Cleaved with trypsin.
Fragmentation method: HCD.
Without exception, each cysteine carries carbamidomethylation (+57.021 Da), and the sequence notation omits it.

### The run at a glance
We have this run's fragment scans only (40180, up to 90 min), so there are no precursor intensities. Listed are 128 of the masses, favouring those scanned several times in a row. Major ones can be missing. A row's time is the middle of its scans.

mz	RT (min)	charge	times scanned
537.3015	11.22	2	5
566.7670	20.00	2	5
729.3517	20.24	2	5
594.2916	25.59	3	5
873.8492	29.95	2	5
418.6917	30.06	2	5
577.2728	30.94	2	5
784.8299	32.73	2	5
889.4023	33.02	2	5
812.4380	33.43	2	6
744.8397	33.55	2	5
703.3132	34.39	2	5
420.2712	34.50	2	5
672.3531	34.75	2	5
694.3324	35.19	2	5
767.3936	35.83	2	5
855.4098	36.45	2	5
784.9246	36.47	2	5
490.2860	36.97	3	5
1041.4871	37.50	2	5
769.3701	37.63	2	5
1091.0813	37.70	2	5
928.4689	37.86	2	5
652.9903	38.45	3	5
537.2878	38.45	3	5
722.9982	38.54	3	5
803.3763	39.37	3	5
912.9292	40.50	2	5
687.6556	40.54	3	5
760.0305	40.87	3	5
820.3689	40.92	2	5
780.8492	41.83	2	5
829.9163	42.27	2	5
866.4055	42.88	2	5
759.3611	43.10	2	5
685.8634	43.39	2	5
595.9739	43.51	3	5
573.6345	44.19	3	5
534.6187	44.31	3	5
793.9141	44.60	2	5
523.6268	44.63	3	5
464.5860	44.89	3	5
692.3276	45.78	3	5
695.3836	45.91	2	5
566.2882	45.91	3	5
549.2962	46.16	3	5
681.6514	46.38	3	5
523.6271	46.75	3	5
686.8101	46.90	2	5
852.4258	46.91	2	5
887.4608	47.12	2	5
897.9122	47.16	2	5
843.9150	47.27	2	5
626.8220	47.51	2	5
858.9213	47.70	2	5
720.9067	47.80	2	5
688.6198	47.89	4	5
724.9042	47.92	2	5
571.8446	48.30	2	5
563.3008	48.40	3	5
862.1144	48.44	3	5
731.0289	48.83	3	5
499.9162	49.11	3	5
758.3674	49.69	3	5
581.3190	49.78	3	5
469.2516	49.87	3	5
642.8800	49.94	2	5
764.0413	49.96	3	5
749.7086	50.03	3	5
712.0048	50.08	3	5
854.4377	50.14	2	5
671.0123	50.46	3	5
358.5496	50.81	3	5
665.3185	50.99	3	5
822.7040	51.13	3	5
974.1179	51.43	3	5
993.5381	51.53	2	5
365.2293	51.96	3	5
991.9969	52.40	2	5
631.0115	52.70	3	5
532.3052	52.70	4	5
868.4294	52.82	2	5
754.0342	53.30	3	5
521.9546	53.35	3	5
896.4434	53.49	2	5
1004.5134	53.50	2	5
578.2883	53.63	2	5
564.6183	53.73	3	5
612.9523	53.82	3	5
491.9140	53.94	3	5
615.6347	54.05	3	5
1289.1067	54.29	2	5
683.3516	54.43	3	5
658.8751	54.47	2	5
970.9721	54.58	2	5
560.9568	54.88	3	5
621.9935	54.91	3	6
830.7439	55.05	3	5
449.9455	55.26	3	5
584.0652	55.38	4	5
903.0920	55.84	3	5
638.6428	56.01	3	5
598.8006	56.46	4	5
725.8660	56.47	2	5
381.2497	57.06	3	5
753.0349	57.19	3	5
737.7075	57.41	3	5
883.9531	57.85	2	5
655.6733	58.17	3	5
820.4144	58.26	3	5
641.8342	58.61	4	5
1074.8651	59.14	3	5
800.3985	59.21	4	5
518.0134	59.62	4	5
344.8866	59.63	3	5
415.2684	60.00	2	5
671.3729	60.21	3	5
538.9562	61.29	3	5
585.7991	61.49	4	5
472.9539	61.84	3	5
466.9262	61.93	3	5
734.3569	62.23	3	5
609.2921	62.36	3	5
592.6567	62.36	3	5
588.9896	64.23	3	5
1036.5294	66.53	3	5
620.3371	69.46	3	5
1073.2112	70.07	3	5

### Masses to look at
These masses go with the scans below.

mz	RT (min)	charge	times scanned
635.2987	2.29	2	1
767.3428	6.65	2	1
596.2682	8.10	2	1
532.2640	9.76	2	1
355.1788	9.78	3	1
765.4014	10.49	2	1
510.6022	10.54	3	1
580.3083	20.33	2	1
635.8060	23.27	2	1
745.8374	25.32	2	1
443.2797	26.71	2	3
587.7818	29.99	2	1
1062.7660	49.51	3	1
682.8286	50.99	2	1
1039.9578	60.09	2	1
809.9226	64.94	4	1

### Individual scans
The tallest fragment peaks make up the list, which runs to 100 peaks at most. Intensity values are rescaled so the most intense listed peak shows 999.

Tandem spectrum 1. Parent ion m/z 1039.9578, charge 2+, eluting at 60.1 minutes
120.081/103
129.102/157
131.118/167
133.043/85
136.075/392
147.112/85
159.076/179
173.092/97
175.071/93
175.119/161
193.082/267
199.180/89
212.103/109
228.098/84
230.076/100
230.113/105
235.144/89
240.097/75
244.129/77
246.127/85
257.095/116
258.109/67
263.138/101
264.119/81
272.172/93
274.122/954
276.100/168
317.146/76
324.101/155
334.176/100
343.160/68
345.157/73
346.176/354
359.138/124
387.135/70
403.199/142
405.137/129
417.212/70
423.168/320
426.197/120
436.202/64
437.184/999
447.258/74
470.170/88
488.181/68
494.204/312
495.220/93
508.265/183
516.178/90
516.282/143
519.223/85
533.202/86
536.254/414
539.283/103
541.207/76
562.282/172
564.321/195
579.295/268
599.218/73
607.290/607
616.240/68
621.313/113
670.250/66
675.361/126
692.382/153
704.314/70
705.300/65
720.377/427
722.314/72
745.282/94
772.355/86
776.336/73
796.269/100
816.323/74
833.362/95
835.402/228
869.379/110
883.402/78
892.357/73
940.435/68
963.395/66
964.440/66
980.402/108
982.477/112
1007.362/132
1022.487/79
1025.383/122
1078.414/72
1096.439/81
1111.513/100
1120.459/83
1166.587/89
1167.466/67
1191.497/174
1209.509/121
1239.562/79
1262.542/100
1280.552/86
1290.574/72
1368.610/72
Proposed peptide: LCYVALDFEQEM[Oxidation]QTAASS
P(correct): 0.99
Annotation: F immonium (120.081) | C(cam) immonium (133.043) | Y immonium (136.075) | y2-H2O (175.071) | y2 (193.082) | int AAS-H2O (212.103) | int AAS (230.113) | int TAA (244.129) | a2 (246.127) | y3 (264.119) | b2 (274.122) | y4-H2O (317.146) | int YVA (334.176) | int CYV (423.168) | y5 (436.202) | b3 (437.184) | int YVAL (447.258) | int CYVA (494.204) | int QEM[Oxidation]Q (533.202) | b4 (536.254) | a5 (579.295) | b5 (607.290) | a6 (692.382) | b6 (720.377) | y8-CH4SO (776.336) | b7 (835.402) | b8 (982.477) | b9 (1111.513) | b10 (1239.562) | b11 (1368.610)

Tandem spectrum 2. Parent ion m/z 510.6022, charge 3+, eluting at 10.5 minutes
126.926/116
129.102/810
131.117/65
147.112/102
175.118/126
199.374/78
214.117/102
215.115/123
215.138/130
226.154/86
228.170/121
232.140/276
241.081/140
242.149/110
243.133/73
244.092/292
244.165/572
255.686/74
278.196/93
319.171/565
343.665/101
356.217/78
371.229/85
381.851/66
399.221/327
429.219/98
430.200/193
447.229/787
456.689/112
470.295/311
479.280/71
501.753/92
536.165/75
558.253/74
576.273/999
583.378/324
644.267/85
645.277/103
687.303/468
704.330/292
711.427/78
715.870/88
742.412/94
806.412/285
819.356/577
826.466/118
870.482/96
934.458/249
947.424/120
Proposed peptide: VKEILQDQEQSGR
P(correct): 0.99
Annotation: y1 (175.118) | y2-NH3 (215.115) | int EI-CO (215.138) | b2 (228.170) | y2 (232.140) | int LQ (242.149) | int EI (243.133) | int QD (244.092) | y3 (319.171) | y6-H2O(2+) (343.665) | b6(2+) (356.217) | int KEI (371.229) | y4-H2O (429.219) | y4-NH3 (430.200) | y4 (447.229) | b4 (470.295) | y5 (576.273) | b5 (583.378) | y6-NH3 (687.303) | y6 (704.330) | y12(2+) (715.870) | y7 (819.356) | b7 (826.466) | y8 (947.424)

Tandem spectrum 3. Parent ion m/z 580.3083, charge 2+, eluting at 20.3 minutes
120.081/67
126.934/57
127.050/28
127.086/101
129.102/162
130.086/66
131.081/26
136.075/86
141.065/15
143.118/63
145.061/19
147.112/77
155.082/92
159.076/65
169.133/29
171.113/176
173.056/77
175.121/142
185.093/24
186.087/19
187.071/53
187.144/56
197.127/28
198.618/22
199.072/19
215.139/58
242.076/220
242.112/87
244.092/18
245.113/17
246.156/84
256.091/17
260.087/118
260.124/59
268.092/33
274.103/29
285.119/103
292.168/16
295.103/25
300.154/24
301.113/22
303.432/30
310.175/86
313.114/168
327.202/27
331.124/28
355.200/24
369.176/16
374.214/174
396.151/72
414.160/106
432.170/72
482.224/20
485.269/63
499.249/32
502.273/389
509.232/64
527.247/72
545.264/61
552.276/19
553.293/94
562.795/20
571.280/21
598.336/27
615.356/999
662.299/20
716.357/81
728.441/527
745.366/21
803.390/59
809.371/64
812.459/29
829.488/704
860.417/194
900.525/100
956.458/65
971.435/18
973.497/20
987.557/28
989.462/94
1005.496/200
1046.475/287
Proposed peptide: GDSATILQQAR
P(correct): 0.99
Annotation: int SA-CO (131.081) | int SA-H2O (141.065) | a2 (145.061) | int SA (159.076) | b2 (173.056) | y1 (175.121) | int TI-CO (187.144) | int TI-H2O (197.127) | int TI (215.139) | b3-H2O (242.076) | int SAT-H2O (242.112) | y2 (246.156) | int DSA-H2O (256.091) | b3 (260.087) | int SAT (260.124) | int DSA (274.103) | b4-H2O (313.114) | b4 (331.124) | y3 (374.214) | b5-H2O (414.160) | b5 (432.170) | y4 (502.273) | b6-H2O (527.247) | y5-NH3 (598.336) | y5 (615.356) | y6 (728.441) | y7-NH3 (812.459) | y7 (829.488) | y8 (900.525) | y9 (987.557)
Probable co-eluting peptide: LGEGSYGSVYK, charge 2, m/z 580.29; its peaks: y1 (147.112) | b2 (171.113) | b3 (300.154) | y2 (310.175) | y5 (553.293) | y6 (716.357) | y7 (803.390) | y8 (860.417) | y9 (989.462) | y10 (1046.475)

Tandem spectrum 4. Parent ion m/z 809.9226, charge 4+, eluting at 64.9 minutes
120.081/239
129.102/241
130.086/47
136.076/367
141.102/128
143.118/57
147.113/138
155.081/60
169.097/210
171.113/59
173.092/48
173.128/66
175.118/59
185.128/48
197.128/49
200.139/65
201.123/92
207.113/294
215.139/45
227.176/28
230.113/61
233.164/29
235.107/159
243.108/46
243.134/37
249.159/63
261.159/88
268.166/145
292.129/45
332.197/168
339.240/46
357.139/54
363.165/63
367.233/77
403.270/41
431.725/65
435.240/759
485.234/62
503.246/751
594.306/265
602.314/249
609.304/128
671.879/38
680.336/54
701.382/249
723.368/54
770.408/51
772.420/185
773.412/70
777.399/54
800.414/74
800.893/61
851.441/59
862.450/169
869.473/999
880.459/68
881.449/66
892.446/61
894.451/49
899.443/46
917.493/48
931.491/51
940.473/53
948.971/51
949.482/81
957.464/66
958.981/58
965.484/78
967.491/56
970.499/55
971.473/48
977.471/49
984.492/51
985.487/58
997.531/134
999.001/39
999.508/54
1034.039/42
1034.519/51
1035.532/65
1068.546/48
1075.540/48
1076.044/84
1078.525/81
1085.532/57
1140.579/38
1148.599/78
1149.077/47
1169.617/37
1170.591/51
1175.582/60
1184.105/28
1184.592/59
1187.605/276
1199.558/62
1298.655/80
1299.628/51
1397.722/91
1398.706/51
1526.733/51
Proposed peptide: AYQGFLEFKDVVEKNQVATAGAPAVVPSGDK isolated at M+1
P(correct): 0.45
Lower-ranked matches: AYQGFLEFKDVVEKN[Deamidated]QVATAGAPAVVPSGDK, 0.40; AYQGFLEFKDVVEKNQ[Deamidated]VATAGAPAVVPSGDK, 0.10
Annotation, assuming the first: F immonium (120.081) | y1-H2O (129.102) | y1-NH3 (130.086) | Y immonium (136.076) | int AP-CO (141.102) | int VA-CO (143.118) | y1 (147.113) | int AT-H2O (155.081) | int AP (169.097) | int VA (171.113) | int AT (173.092) | int VP (197.128) | a2 (207.113) | int LE-CO (215.139) | int TAG (230.113) | int FL-CO (233.164) | b2 (235.107) | int NQ (243.108) | int LE (243.134) | int FL (261.159) | int PAV (268.166) | int YQ (292.129) | int PSGD (357.139) | b3 (363.165) | int PAVV (367.233) | y9(2+) (435.240) | y5-H2O (485.234) | y5 (503.246) | y6 (602.314) | b6 (680.336) | y7 (701.382) | b19(3+) (723.368) | y8 (772.420) | y9 (869.473) | b16-NH3(2+) (940.473) | b16(2+) (948.971) | y11 (997.531) | b18(2+) (1034.039) | b19-H2O(2+) (1075.540) | b19-NH3(2+) (1076.044) | b21(2+) (1148.599) | y13 (1169.617) | b22-NH3(2+) (1175.582) | b22(2+) (1184.105) | b10 (1199.558) | b11 (1298.655) | b12 (1397.722) | b13 (1526.733)

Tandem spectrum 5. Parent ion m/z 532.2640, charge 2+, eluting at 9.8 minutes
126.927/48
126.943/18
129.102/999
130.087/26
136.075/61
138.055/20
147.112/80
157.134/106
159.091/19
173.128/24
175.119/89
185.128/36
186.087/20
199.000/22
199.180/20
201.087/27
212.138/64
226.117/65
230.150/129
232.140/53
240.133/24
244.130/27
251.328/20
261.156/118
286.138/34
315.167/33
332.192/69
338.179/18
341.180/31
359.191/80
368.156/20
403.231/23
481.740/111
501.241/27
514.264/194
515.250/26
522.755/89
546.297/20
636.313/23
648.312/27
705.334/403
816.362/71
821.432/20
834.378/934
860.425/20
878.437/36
Proposed peptide: TKEGFYYR
P(correct): 0.99
Annotation: Y immonium (136.075) | y1 (175.119) | b2-H2O (212.138) | b2 (230.150) | int KEG (315.167) | y2 (338.179) | b3-H2O (341.180) | b3 (359.191) | int GFY (368.156) | y7(2+) (481.740) | y3 (501.241) | y4 (648.312) | y5 (705.334) | y6-H2O (816.362) | y6 (834.378)

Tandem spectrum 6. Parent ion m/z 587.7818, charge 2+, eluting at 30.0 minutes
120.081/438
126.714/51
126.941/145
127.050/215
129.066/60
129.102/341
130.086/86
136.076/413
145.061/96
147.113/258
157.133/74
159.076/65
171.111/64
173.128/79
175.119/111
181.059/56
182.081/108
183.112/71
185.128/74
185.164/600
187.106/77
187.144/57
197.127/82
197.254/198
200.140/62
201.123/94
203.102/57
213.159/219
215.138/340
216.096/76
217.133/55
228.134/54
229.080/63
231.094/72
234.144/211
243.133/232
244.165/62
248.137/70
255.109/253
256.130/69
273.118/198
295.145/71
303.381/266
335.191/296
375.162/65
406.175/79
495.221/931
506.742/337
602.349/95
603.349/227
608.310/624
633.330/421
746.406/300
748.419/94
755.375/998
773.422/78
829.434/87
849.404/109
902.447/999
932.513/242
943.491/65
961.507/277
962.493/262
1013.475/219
Proposed peptide: GSQFFICTSK
P(correct): 0.99
Annotation: F immonium (120.081) | b2-H2O (127.050) | y1-H2O (129.102) | y1-NH3 (130.086) | b2 (145.061) | y1 (147.113) | int SQ (216.096) | y2 (234.144) | b3-H2O (255.109) | b3 (273.118) | int FF (295.145) | y3 (335.191) | y4 (495.221) | y8-H2O(2+) (506.742) | y5 (608.310) | y6 (755.375) | y7 (902.447) | y8-NH3 (1013.475)

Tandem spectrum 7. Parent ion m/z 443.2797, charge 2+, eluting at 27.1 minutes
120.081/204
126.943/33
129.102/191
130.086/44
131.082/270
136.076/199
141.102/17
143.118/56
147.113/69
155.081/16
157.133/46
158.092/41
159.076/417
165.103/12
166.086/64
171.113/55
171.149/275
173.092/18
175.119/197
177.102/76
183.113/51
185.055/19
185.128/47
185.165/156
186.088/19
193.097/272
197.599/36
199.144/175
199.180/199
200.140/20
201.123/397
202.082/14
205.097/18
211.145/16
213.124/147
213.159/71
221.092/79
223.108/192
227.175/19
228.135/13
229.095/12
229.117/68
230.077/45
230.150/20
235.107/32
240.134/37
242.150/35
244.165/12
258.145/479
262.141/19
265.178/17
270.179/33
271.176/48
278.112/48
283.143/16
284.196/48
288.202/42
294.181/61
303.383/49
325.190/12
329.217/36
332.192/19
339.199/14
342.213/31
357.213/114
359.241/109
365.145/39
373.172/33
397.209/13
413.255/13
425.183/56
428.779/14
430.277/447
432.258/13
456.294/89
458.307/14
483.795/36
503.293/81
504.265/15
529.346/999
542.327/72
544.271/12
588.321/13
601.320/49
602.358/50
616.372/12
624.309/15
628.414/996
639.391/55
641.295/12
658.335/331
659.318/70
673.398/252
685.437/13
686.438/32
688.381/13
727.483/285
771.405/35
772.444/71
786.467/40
Proposed peptide: SAVVVAALR
P(correct): 0.98
Annotation: a2 (131.082) | int AV-CO (143.118) | int AL-CO (157.133) | y1-NH3 (158.092) | b2 (159.076) | int AV (171.113) | int VV-CO (171.149) | y1 (175.119) | int AL (185.128) | int VV (199.144) | a3 (230.150) | b3-H2O (240.134) | int VAA (242.150) | b3 (258.145) | y5(2+) (265.178) | int AVV (270.179) | y2-NH3 (271.176) | y2 (288.202) | a4 (329.217) | b4-H2O (339.199) | y3-NH3 (342.213) | b4 (357.213) | y3 (359.241) | y4-NH3 (413.255) | y4 (430.277) | y5 (529.346) | y6 (628.414) | y7 (727.483)

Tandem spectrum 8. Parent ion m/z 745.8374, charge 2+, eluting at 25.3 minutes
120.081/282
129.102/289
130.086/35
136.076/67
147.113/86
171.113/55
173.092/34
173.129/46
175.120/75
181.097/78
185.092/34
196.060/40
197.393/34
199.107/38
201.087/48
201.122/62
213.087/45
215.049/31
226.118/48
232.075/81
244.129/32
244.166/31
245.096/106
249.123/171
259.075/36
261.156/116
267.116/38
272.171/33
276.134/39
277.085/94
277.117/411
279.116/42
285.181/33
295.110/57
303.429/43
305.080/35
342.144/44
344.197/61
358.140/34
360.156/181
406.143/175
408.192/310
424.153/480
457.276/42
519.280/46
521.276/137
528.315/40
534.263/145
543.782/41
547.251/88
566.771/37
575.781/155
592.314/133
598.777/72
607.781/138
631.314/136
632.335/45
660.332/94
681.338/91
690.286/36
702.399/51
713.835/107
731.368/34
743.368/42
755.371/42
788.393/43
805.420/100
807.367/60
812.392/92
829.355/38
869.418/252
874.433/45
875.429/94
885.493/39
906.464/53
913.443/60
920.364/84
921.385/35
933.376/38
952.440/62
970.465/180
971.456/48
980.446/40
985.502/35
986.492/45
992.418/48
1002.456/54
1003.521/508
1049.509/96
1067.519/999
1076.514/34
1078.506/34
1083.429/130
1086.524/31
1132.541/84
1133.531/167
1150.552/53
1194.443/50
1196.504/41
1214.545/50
Proposed peptide: FEM[Oxidation]PTGGYAIM[Oxidation]NK
P(correct): 0.99
Annotation: F immonium (120.081) | y1-H2O (129.102) | y1-NH3 (130.086) | Y immonium (136.076) | y1 (147.113) | int PT-CO (171.113) | int PT-H2O (181.097) | int PT (199.107) | y2-NH3 (244.129) | int M[Oxidation]P (245.096) | a2 (249.123) | int EM[Oxidation]-H2O (259.075) | y2 (261.156) | int EM[Oxidation] (277.085) | b2 (277.117) | b3-CH4SO (360.156) | b3-H2O (406.143) | y3 (408.192) | b3 (424.153) | y4-CH4SO (457.276) | y4 (521.276) | y5-CH4SO (528.315) | y10(2+) (534.263) | int PTGGYA (547.251) | y11-CH4SO(2+) (575.781) | y5 (592.314) | y11-H2O(2+) (598.777) | y11(2+) (607.781) | prec-CH4SO(2+) (713.835) | y6 (755.371) | y8-CH4SO (805.420) | y7 (812.392) | y8 (869.418) | y9-CH4SO (906.464) | y9 (970.465) | y10-CH4SO (1003.521) | y10-H2O (1049.509) | y10 (1067.519) | y11-CH4SO (1150.552) | y11 (1214.545)

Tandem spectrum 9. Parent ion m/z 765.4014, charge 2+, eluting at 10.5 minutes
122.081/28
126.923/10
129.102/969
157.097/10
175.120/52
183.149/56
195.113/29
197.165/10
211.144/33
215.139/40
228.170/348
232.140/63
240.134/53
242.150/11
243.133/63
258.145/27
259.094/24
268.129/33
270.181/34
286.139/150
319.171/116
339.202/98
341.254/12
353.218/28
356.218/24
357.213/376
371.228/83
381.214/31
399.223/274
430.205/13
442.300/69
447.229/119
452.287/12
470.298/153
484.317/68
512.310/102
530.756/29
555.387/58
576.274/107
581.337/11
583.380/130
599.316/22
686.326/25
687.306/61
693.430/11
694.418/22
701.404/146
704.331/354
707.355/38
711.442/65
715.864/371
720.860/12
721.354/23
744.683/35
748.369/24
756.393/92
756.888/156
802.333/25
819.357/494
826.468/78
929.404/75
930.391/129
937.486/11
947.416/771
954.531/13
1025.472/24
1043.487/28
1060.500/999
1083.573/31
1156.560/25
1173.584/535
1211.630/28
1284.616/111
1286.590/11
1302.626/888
Same neutral mass as scan 2, in a different charge state and at about the same time. Shared peaks include that scan's y2, y3, y4, y5, y6, y7, y8 and y12(2+).
Proposed peptide: VKEILQDQEQSGR
P(correct): 0.99
Annotation: y1 (175.120) | b2-NH3 (211.144) | int EI-CO (215.139) | b2 (228.170) | y2 (232.140) | int KE-H2O (240.134) | int LQ (242.150) | int EI (243.133) | int KE (258.145) | y3 (319.171) | b3-H2O (339.202) | int KEI-H2O (353.218) | int EIL (356.218) | b3 (357.213) | int KEI (371.228) | y4-NH3 (430.205) | a4 (442.300) | y4 (447.229) | b4-H2O (452.287) | b4 (470.298) | y9(2+) (530.756) | a5 (555.387) | y5 (576.274) | b5 (583.380) | y6-H2O (686.326) | y6-NH3 (687.306) | b6-H2O (693.430) | b6-NH3 (694.418) | y6 (704.331) | y12-NH3(2+) (707.355) | b6 (711.442) | y12(2+) (715.864) | prec-H2O(2+) (756.393) | prec-NH3(2+) (756.888) | y7-NH3 (802.333) | y7 (819.357) | b7 (826.468) | y8-H2O (929.404) | y8-NH3 (930.391) | y8 (947.416) | b8 (954.531) | y9 (1060.500) | b9 (1083.573) | y10-NH3 (1156.560) | y10 (1173.584) | b10 (1211.630) | y11-H2O (1284.616) | y11 (1302.626)

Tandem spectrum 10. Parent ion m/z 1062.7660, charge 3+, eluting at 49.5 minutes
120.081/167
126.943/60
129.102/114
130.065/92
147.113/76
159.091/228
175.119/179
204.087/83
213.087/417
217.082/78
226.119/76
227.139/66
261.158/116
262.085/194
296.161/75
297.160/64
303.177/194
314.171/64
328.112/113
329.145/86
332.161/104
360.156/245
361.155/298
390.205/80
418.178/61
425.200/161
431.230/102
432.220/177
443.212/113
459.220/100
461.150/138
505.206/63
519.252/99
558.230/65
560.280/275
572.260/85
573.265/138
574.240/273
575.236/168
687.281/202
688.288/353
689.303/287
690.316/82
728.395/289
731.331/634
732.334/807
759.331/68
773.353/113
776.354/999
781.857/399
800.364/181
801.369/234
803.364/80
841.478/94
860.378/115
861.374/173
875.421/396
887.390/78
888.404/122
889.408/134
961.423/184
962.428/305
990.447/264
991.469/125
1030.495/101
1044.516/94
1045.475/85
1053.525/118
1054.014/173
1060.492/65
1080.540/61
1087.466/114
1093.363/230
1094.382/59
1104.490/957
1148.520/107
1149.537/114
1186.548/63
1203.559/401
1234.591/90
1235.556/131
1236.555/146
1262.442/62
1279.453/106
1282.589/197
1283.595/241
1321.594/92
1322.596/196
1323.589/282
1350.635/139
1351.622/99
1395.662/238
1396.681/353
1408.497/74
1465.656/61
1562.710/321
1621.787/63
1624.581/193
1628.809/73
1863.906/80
Proposed peptide: M[Oxidation]NVGSAGDDDDWETDPDFVNDVSEQEQR
P(correct): 0.99
Annotation: F immonium (120.081) | W immonium (159.091) | y1 (175.119) | b2 (262.085) | y2 (303.177) | int DPD (328.112) | int VND (329.145) | int PDF (360.156) | b3 (361.155) | b4 (418.178) | y3 (432.220) | b5 (505.206) | b6-H2O (558.230) | y4 (560.280) | int PDFVN (573.265) | y6-NH3 (759.331) | y6 (776.354) | y13(2+) (781.857) | y7 (875.421) | y8 (990.447) | y9-NH3 (1087.466) | y9 (1104.490) | y10 (1203.559) | b12 (1279.453) | y11 (1350.635) | b13 (1408.497) | y12 (1465.656) | y13 (1562.710) | b15 (1624.581)

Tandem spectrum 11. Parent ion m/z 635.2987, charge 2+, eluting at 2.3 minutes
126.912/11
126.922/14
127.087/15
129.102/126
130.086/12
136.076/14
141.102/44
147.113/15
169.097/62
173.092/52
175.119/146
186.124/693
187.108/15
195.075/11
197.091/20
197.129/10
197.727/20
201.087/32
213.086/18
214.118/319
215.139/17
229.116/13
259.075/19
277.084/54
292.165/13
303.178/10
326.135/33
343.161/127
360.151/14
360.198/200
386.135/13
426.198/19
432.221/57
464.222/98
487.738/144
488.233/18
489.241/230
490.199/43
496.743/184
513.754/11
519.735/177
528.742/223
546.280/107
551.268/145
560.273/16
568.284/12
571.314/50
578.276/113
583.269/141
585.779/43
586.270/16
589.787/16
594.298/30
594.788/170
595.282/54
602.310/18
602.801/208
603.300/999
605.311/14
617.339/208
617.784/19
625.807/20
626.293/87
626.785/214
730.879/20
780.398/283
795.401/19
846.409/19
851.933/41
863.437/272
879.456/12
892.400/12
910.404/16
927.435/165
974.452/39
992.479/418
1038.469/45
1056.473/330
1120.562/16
Proposed peptide: NVEM[Oxidation]YKEGQR
P(correct): 0.99
Annotation: Y immonium (136.076) | y1 (175.119) | a2 (186.124) | b2-NH3 (197.091) | b2 (214.118) | int VE (229.116) | int EM[Oxidation]-H2O (259.075) | int EM[Oxidation] (277.084) | int YK (292.165) | y2 (303.178) | b3-NH3 (326.135) | b3 (343.161) | y3 (360.198) | b4-CH4SO (426.198) | y7-CH4SO(2+) (432.221) | y7(2+) (464.222) | y4 (489.241) | b4 (490.199) | y8-CH4SO(2+) (496.743) | y8-H2O(2+) (519.735) | y8(2+) (528.742) | y9-CH4SO(2+) (546.280) | y9(2+) (578.276) | prec-CH4SO(2+) (603.300) | y5 (617.339) | prec-H2O(2+) (626.293) | prec-NH3(2+) (626.785) | y6 (780.398) | y7-CH4SO (863.437) | b7 (910.404) | y7 (927.435) | y8-CH4SO (992.479) | y8-H2O (1038.469) | y8 (1056.473)

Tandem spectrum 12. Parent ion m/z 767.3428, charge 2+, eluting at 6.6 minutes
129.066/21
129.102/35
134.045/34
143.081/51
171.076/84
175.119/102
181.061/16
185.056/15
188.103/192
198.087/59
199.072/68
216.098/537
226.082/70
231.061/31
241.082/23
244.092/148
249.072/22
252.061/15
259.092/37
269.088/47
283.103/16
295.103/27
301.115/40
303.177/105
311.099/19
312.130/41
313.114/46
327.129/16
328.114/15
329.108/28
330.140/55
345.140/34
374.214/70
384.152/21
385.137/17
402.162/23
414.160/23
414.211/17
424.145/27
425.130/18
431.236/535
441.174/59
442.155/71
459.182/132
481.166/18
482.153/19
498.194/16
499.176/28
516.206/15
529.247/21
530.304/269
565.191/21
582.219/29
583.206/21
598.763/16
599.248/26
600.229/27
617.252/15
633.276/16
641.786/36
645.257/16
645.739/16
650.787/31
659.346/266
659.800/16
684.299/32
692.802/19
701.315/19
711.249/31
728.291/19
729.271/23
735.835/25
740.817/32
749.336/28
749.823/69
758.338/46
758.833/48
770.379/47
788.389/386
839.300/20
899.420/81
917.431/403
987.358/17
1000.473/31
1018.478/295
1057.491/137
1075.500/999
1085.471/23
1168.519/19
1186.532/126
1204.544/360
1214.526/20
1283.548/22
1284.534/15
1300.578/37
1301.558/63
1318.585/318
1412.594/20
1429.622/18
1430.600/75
Proposed peptide: NTNEGTEEEVGAQR
P(correct): 0.99
Annotation: int GA (129.066) | y1 (175.119) | a2 (188.103) | b2-H2O (198.087) | b2-NH3 (199.072) | b2 (216.098) | int NE-H2O (226.082) | int EE-H2O (241.082) | int NE (244.092) | int EE (259.092) | int NEG-H2O (283.103) | int NEG (301.115) | y2 (303.177) | b3-H2O (312.130) | b3-NH3 (313.114) | int TNE-H2O (327.129) | b3 (330.140) | int TNE (345.140) | y3 (374.214) | int TNEG (402.162) | y4-NH3 (414.211) | y4 (431.236) | b4-H2O (441.174) | b4-NH3 (442.155) | b4 (459.182) | b5-H2O (498.194) | b5-NH3 (499.176) | b5 (516.206) | y10-H2O(2+) (529.247) | y5 (530.304) | b6-NH3 (600.229) | b6 (617.252) | y12-H2O(2+) (650.787) | y6 (659.346) | y12(2+) (659.800) | y13-H2O(2+) (701.315) | b7-H2O (728.291) | b7-NH3 (729.271) | prec-H2O(2+) (758.338) | prec-NH3(2+) (758.833) | y7-H2O (770.379) | y7 (788.389) | y8-H2O (899.420) | y8 (917.431) | b9-NH3 (987.358) | y9-H2O (1000.473) | y9 (1018.478) | y10-H2O (1057.491) | y10 (1075.500) | y11-H2O (1186.532) | y11 (1204.544) | y12-H2O (1300.578) | y12-NH3 (1301.558) | y12 (1318.585)

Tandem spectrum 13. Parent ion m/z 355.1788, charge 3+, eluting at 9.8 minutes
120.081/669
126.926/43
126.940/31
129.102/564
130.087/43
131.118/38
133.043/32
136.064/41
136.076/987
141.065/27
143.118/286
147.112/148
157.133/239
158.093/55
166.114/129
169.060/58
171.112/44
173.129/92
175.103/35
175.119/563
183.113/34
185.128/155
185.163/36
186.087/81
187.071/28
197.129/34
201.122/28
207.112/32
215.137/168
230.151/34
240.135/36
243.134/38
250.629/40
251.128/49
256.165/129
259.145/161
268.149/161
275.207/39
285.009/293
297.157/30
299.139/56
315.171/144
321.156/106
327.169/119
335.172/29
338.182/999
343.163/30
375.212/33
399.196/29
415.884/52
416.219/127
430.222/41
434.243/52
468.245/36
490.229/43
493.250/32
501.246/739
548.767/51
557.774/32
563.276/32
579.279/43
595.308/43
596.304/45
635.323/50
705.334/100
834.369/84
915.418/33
The same neutral mass as scan 5, at another charge and at about the same time. The peaks in common include that scan's b2, y1, y2, y3, y5 and y6.
Proposed peptide: TKEGFYYR
P(correct): 0.98
Annotation: F immonium (120.081) | Y immonium (136.076) | y1-NH3 (158.093) | int EG-H2O (169.060) | y1 (175.119) | int EG (187.071) | b2 (230.151) | y3(2+) (251.128) | y2-NH3 (321.156) | y2 (338.182) | b4 (416.219) | y3 (501.246) | b5 (563.276) | y5 (705.334) | y6 (834.369)

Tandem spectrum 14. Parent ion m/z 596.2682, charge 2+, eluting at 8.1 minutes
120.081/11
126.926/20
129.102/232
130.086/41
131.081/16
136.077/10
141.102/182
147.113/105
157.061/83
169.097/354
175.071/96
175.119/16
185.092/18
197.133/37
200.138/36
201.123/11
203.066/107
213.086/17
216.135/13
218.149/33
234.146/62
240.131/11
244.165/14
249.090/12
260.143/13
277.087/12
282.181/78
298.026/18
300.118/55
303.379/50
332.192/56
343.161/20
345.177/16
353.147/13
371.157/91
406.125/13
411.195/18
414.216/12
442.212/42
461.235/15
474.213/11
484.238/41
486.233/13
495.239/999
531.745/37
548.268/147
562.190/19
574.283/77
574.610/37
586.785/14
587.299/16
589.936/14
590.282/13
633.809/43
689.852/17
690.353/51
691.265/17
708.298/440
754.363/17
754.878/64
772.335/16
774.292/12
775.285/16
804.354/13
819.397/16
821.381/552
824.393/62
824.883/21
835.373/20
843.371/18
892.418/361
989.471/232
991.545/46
Proposed peptide: SDPALCSENAK
P(correct): 0.99
Annotation: y1-H2O (129.102) | y1-NH3 (130.086) | int PA-CO (141.102) | y1 (147.113) | int PA (169.097) | a2 (175.071) | int DP-CO (185.092) | y2-H2O (200.138) | y2-NH3 (201.123) | b2 (203.066) | int DP (213.086) | y2 (218.149) | int PAL (282.181) | b3 (300.118) | y3 (332.192) | a4 (343.161) | b4-H2O (353.147) | b4 (371.157) | y7(2+) (411.195) | int PALC (442.212) | y4 (461.235) | b5 (484.238) | y9-H2O(2+) (486.233) | y9(2+) (495.239) | y5 (548.268) | y6-NH3 (691.265) | y6 (708.298) | y7-NH3 (804.354) | y7 (821.381) | y8 (892.418) | y9 (989.471)

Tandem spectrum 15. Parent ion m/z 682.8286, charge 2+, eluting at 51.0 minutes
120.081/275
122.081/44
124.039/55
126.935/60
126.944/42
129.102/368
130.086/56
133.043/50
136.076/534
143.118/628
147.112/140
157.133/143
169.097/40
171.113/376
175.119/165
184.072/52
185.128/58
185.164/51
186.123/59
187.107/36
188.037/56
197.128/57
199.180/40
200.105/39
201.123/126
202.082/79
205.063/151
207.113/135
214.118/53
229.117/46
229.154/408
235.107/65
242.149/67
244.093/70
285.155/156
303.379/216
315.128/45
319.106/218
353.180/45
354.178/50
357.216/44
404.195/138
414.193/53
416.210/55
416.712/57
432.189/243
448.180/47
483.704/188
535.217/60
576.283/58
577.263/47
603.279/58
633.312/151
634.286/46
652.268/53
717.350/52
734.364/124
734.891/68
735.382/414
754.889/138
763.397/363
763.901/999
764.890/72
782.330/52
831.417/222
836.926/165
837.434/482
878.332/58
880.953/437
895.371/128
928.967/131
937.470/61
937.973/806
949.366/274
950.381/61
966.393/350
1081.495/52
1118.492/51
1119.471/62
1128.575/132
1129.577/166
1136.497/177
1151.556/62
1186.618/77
Proposed peptide: GM[Oxidation]NLGYDQAVALP
P(correct): 0.99
Annotation: Y immonium (136.076) | b2 (205.063) | y2 (229.154) | int AVA (242.149) | int NLG (285.155) | int DQA (315.128) | b3 (319.106) | a4 (404.195) | int DQAV (414.193) | b4 (432.189) | b6 (652.268) | b8-NH3 (878.332) | b9-NH3 (949.366) | b9 (966.393) | b11-H2O (1118.492) | b11-NH3 (1119.471) | b11 (1136.497)

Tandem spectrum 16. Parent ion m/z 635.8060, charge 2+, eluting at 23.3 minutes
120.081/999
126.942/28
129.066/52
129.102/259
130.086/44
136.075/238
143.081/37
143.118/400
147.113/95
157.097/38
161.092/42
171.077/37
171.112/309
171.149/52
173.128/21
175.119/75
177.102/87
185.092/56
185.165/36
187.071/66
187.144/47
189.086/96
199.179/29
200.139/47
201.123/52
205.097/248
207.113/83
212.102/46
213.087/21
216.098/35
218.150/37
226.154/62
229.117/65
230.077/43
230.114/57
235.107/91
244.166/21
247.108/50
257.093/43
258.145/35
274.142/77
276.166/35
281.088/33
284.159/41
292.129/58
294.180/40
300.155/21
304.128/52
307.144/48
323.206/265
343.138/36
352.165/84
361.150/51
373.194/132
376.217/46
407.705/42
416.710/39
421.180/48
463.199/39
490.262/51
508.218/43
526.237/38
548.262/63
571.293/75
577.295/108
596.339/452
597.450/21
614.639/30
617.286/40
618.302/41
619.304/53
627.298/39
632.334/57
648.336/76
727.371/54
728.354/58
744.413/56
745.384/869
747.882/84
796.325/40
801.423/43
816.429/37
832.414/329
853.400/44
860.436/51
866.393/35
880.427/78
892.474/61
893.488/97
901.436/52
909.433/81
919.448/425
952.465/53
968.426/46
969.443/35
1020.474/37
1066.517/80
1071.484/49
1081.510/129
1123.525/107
Proposed peptide: FGFSSPASNGTAK
P(correct): 0.99
Annotation: F immonium (120.081) | y1-H2O (129.102) | y1-NH3 (130.086) | y1 (147.113) | int SP-CO (157.097) | a2 (177.102) | int SP (185.092) | y2-H2O (200.139) | y2-NH3 (201.123) | b2 (205.097) | int FS-CO (207.113) | int GTA-H2O (212.102) | y2 (218.150) | int GTA (230.114) | int FS (235.107) | int GFS (292.129) | b3 (352.165) | y8(2+) (373.194) | y4 (376.217) | y9-H2O(2+) (407.705) | y9(2+) (416.710) | y5 (490.262) | b5-H2O (508.218) | y6 (577.295) | prec-NH3(2+) (627.298) | y7 (648.336) | y8-H2O (727.371) | y8-NH3 (728.354) | y8 (745.384) | y9 (832.414) | y10-H2O (901.436) | y10 (919.448) | y11 (1066.517) | y12 (1123.525)

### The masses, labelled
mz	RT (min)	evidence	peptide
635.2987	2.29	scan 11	NVEM[Oxidation]YKEGQR
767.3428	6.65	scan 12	NTNEGTEEEVGAQR
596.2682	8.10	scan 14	SDPALCSENAK
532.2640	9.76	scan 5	TKEGFYYR
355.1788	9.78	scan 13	TKEGFYYR
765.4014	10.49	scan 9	VKEILQDQEQSGR
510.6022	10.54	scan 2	VKEILQDQEQSGR
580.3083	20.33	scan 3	GDSATILQQAR
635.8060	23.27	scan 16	FGFSSPASNGTAK
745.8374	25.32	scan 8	FEM[Oxidation]PTGGYAIM[Oxidation]NK
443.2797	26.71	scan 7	SAVVVAALR
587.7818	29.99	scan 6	GSQFFICTSK
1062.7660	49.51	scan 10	M[Oxidation]NVGSAGDDDDWETDPDFVNDVSEQEQR
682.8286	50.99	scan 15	GM[Oxidation]NLGYDQAVALP
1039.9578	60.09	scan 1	LCYVALDFEQEM[Oxidation]QTAASS
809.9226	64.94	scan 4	AYQGFLEFKDVVEKNQVATAGAPAVVPSGDK isolated at M+1 (uncertain)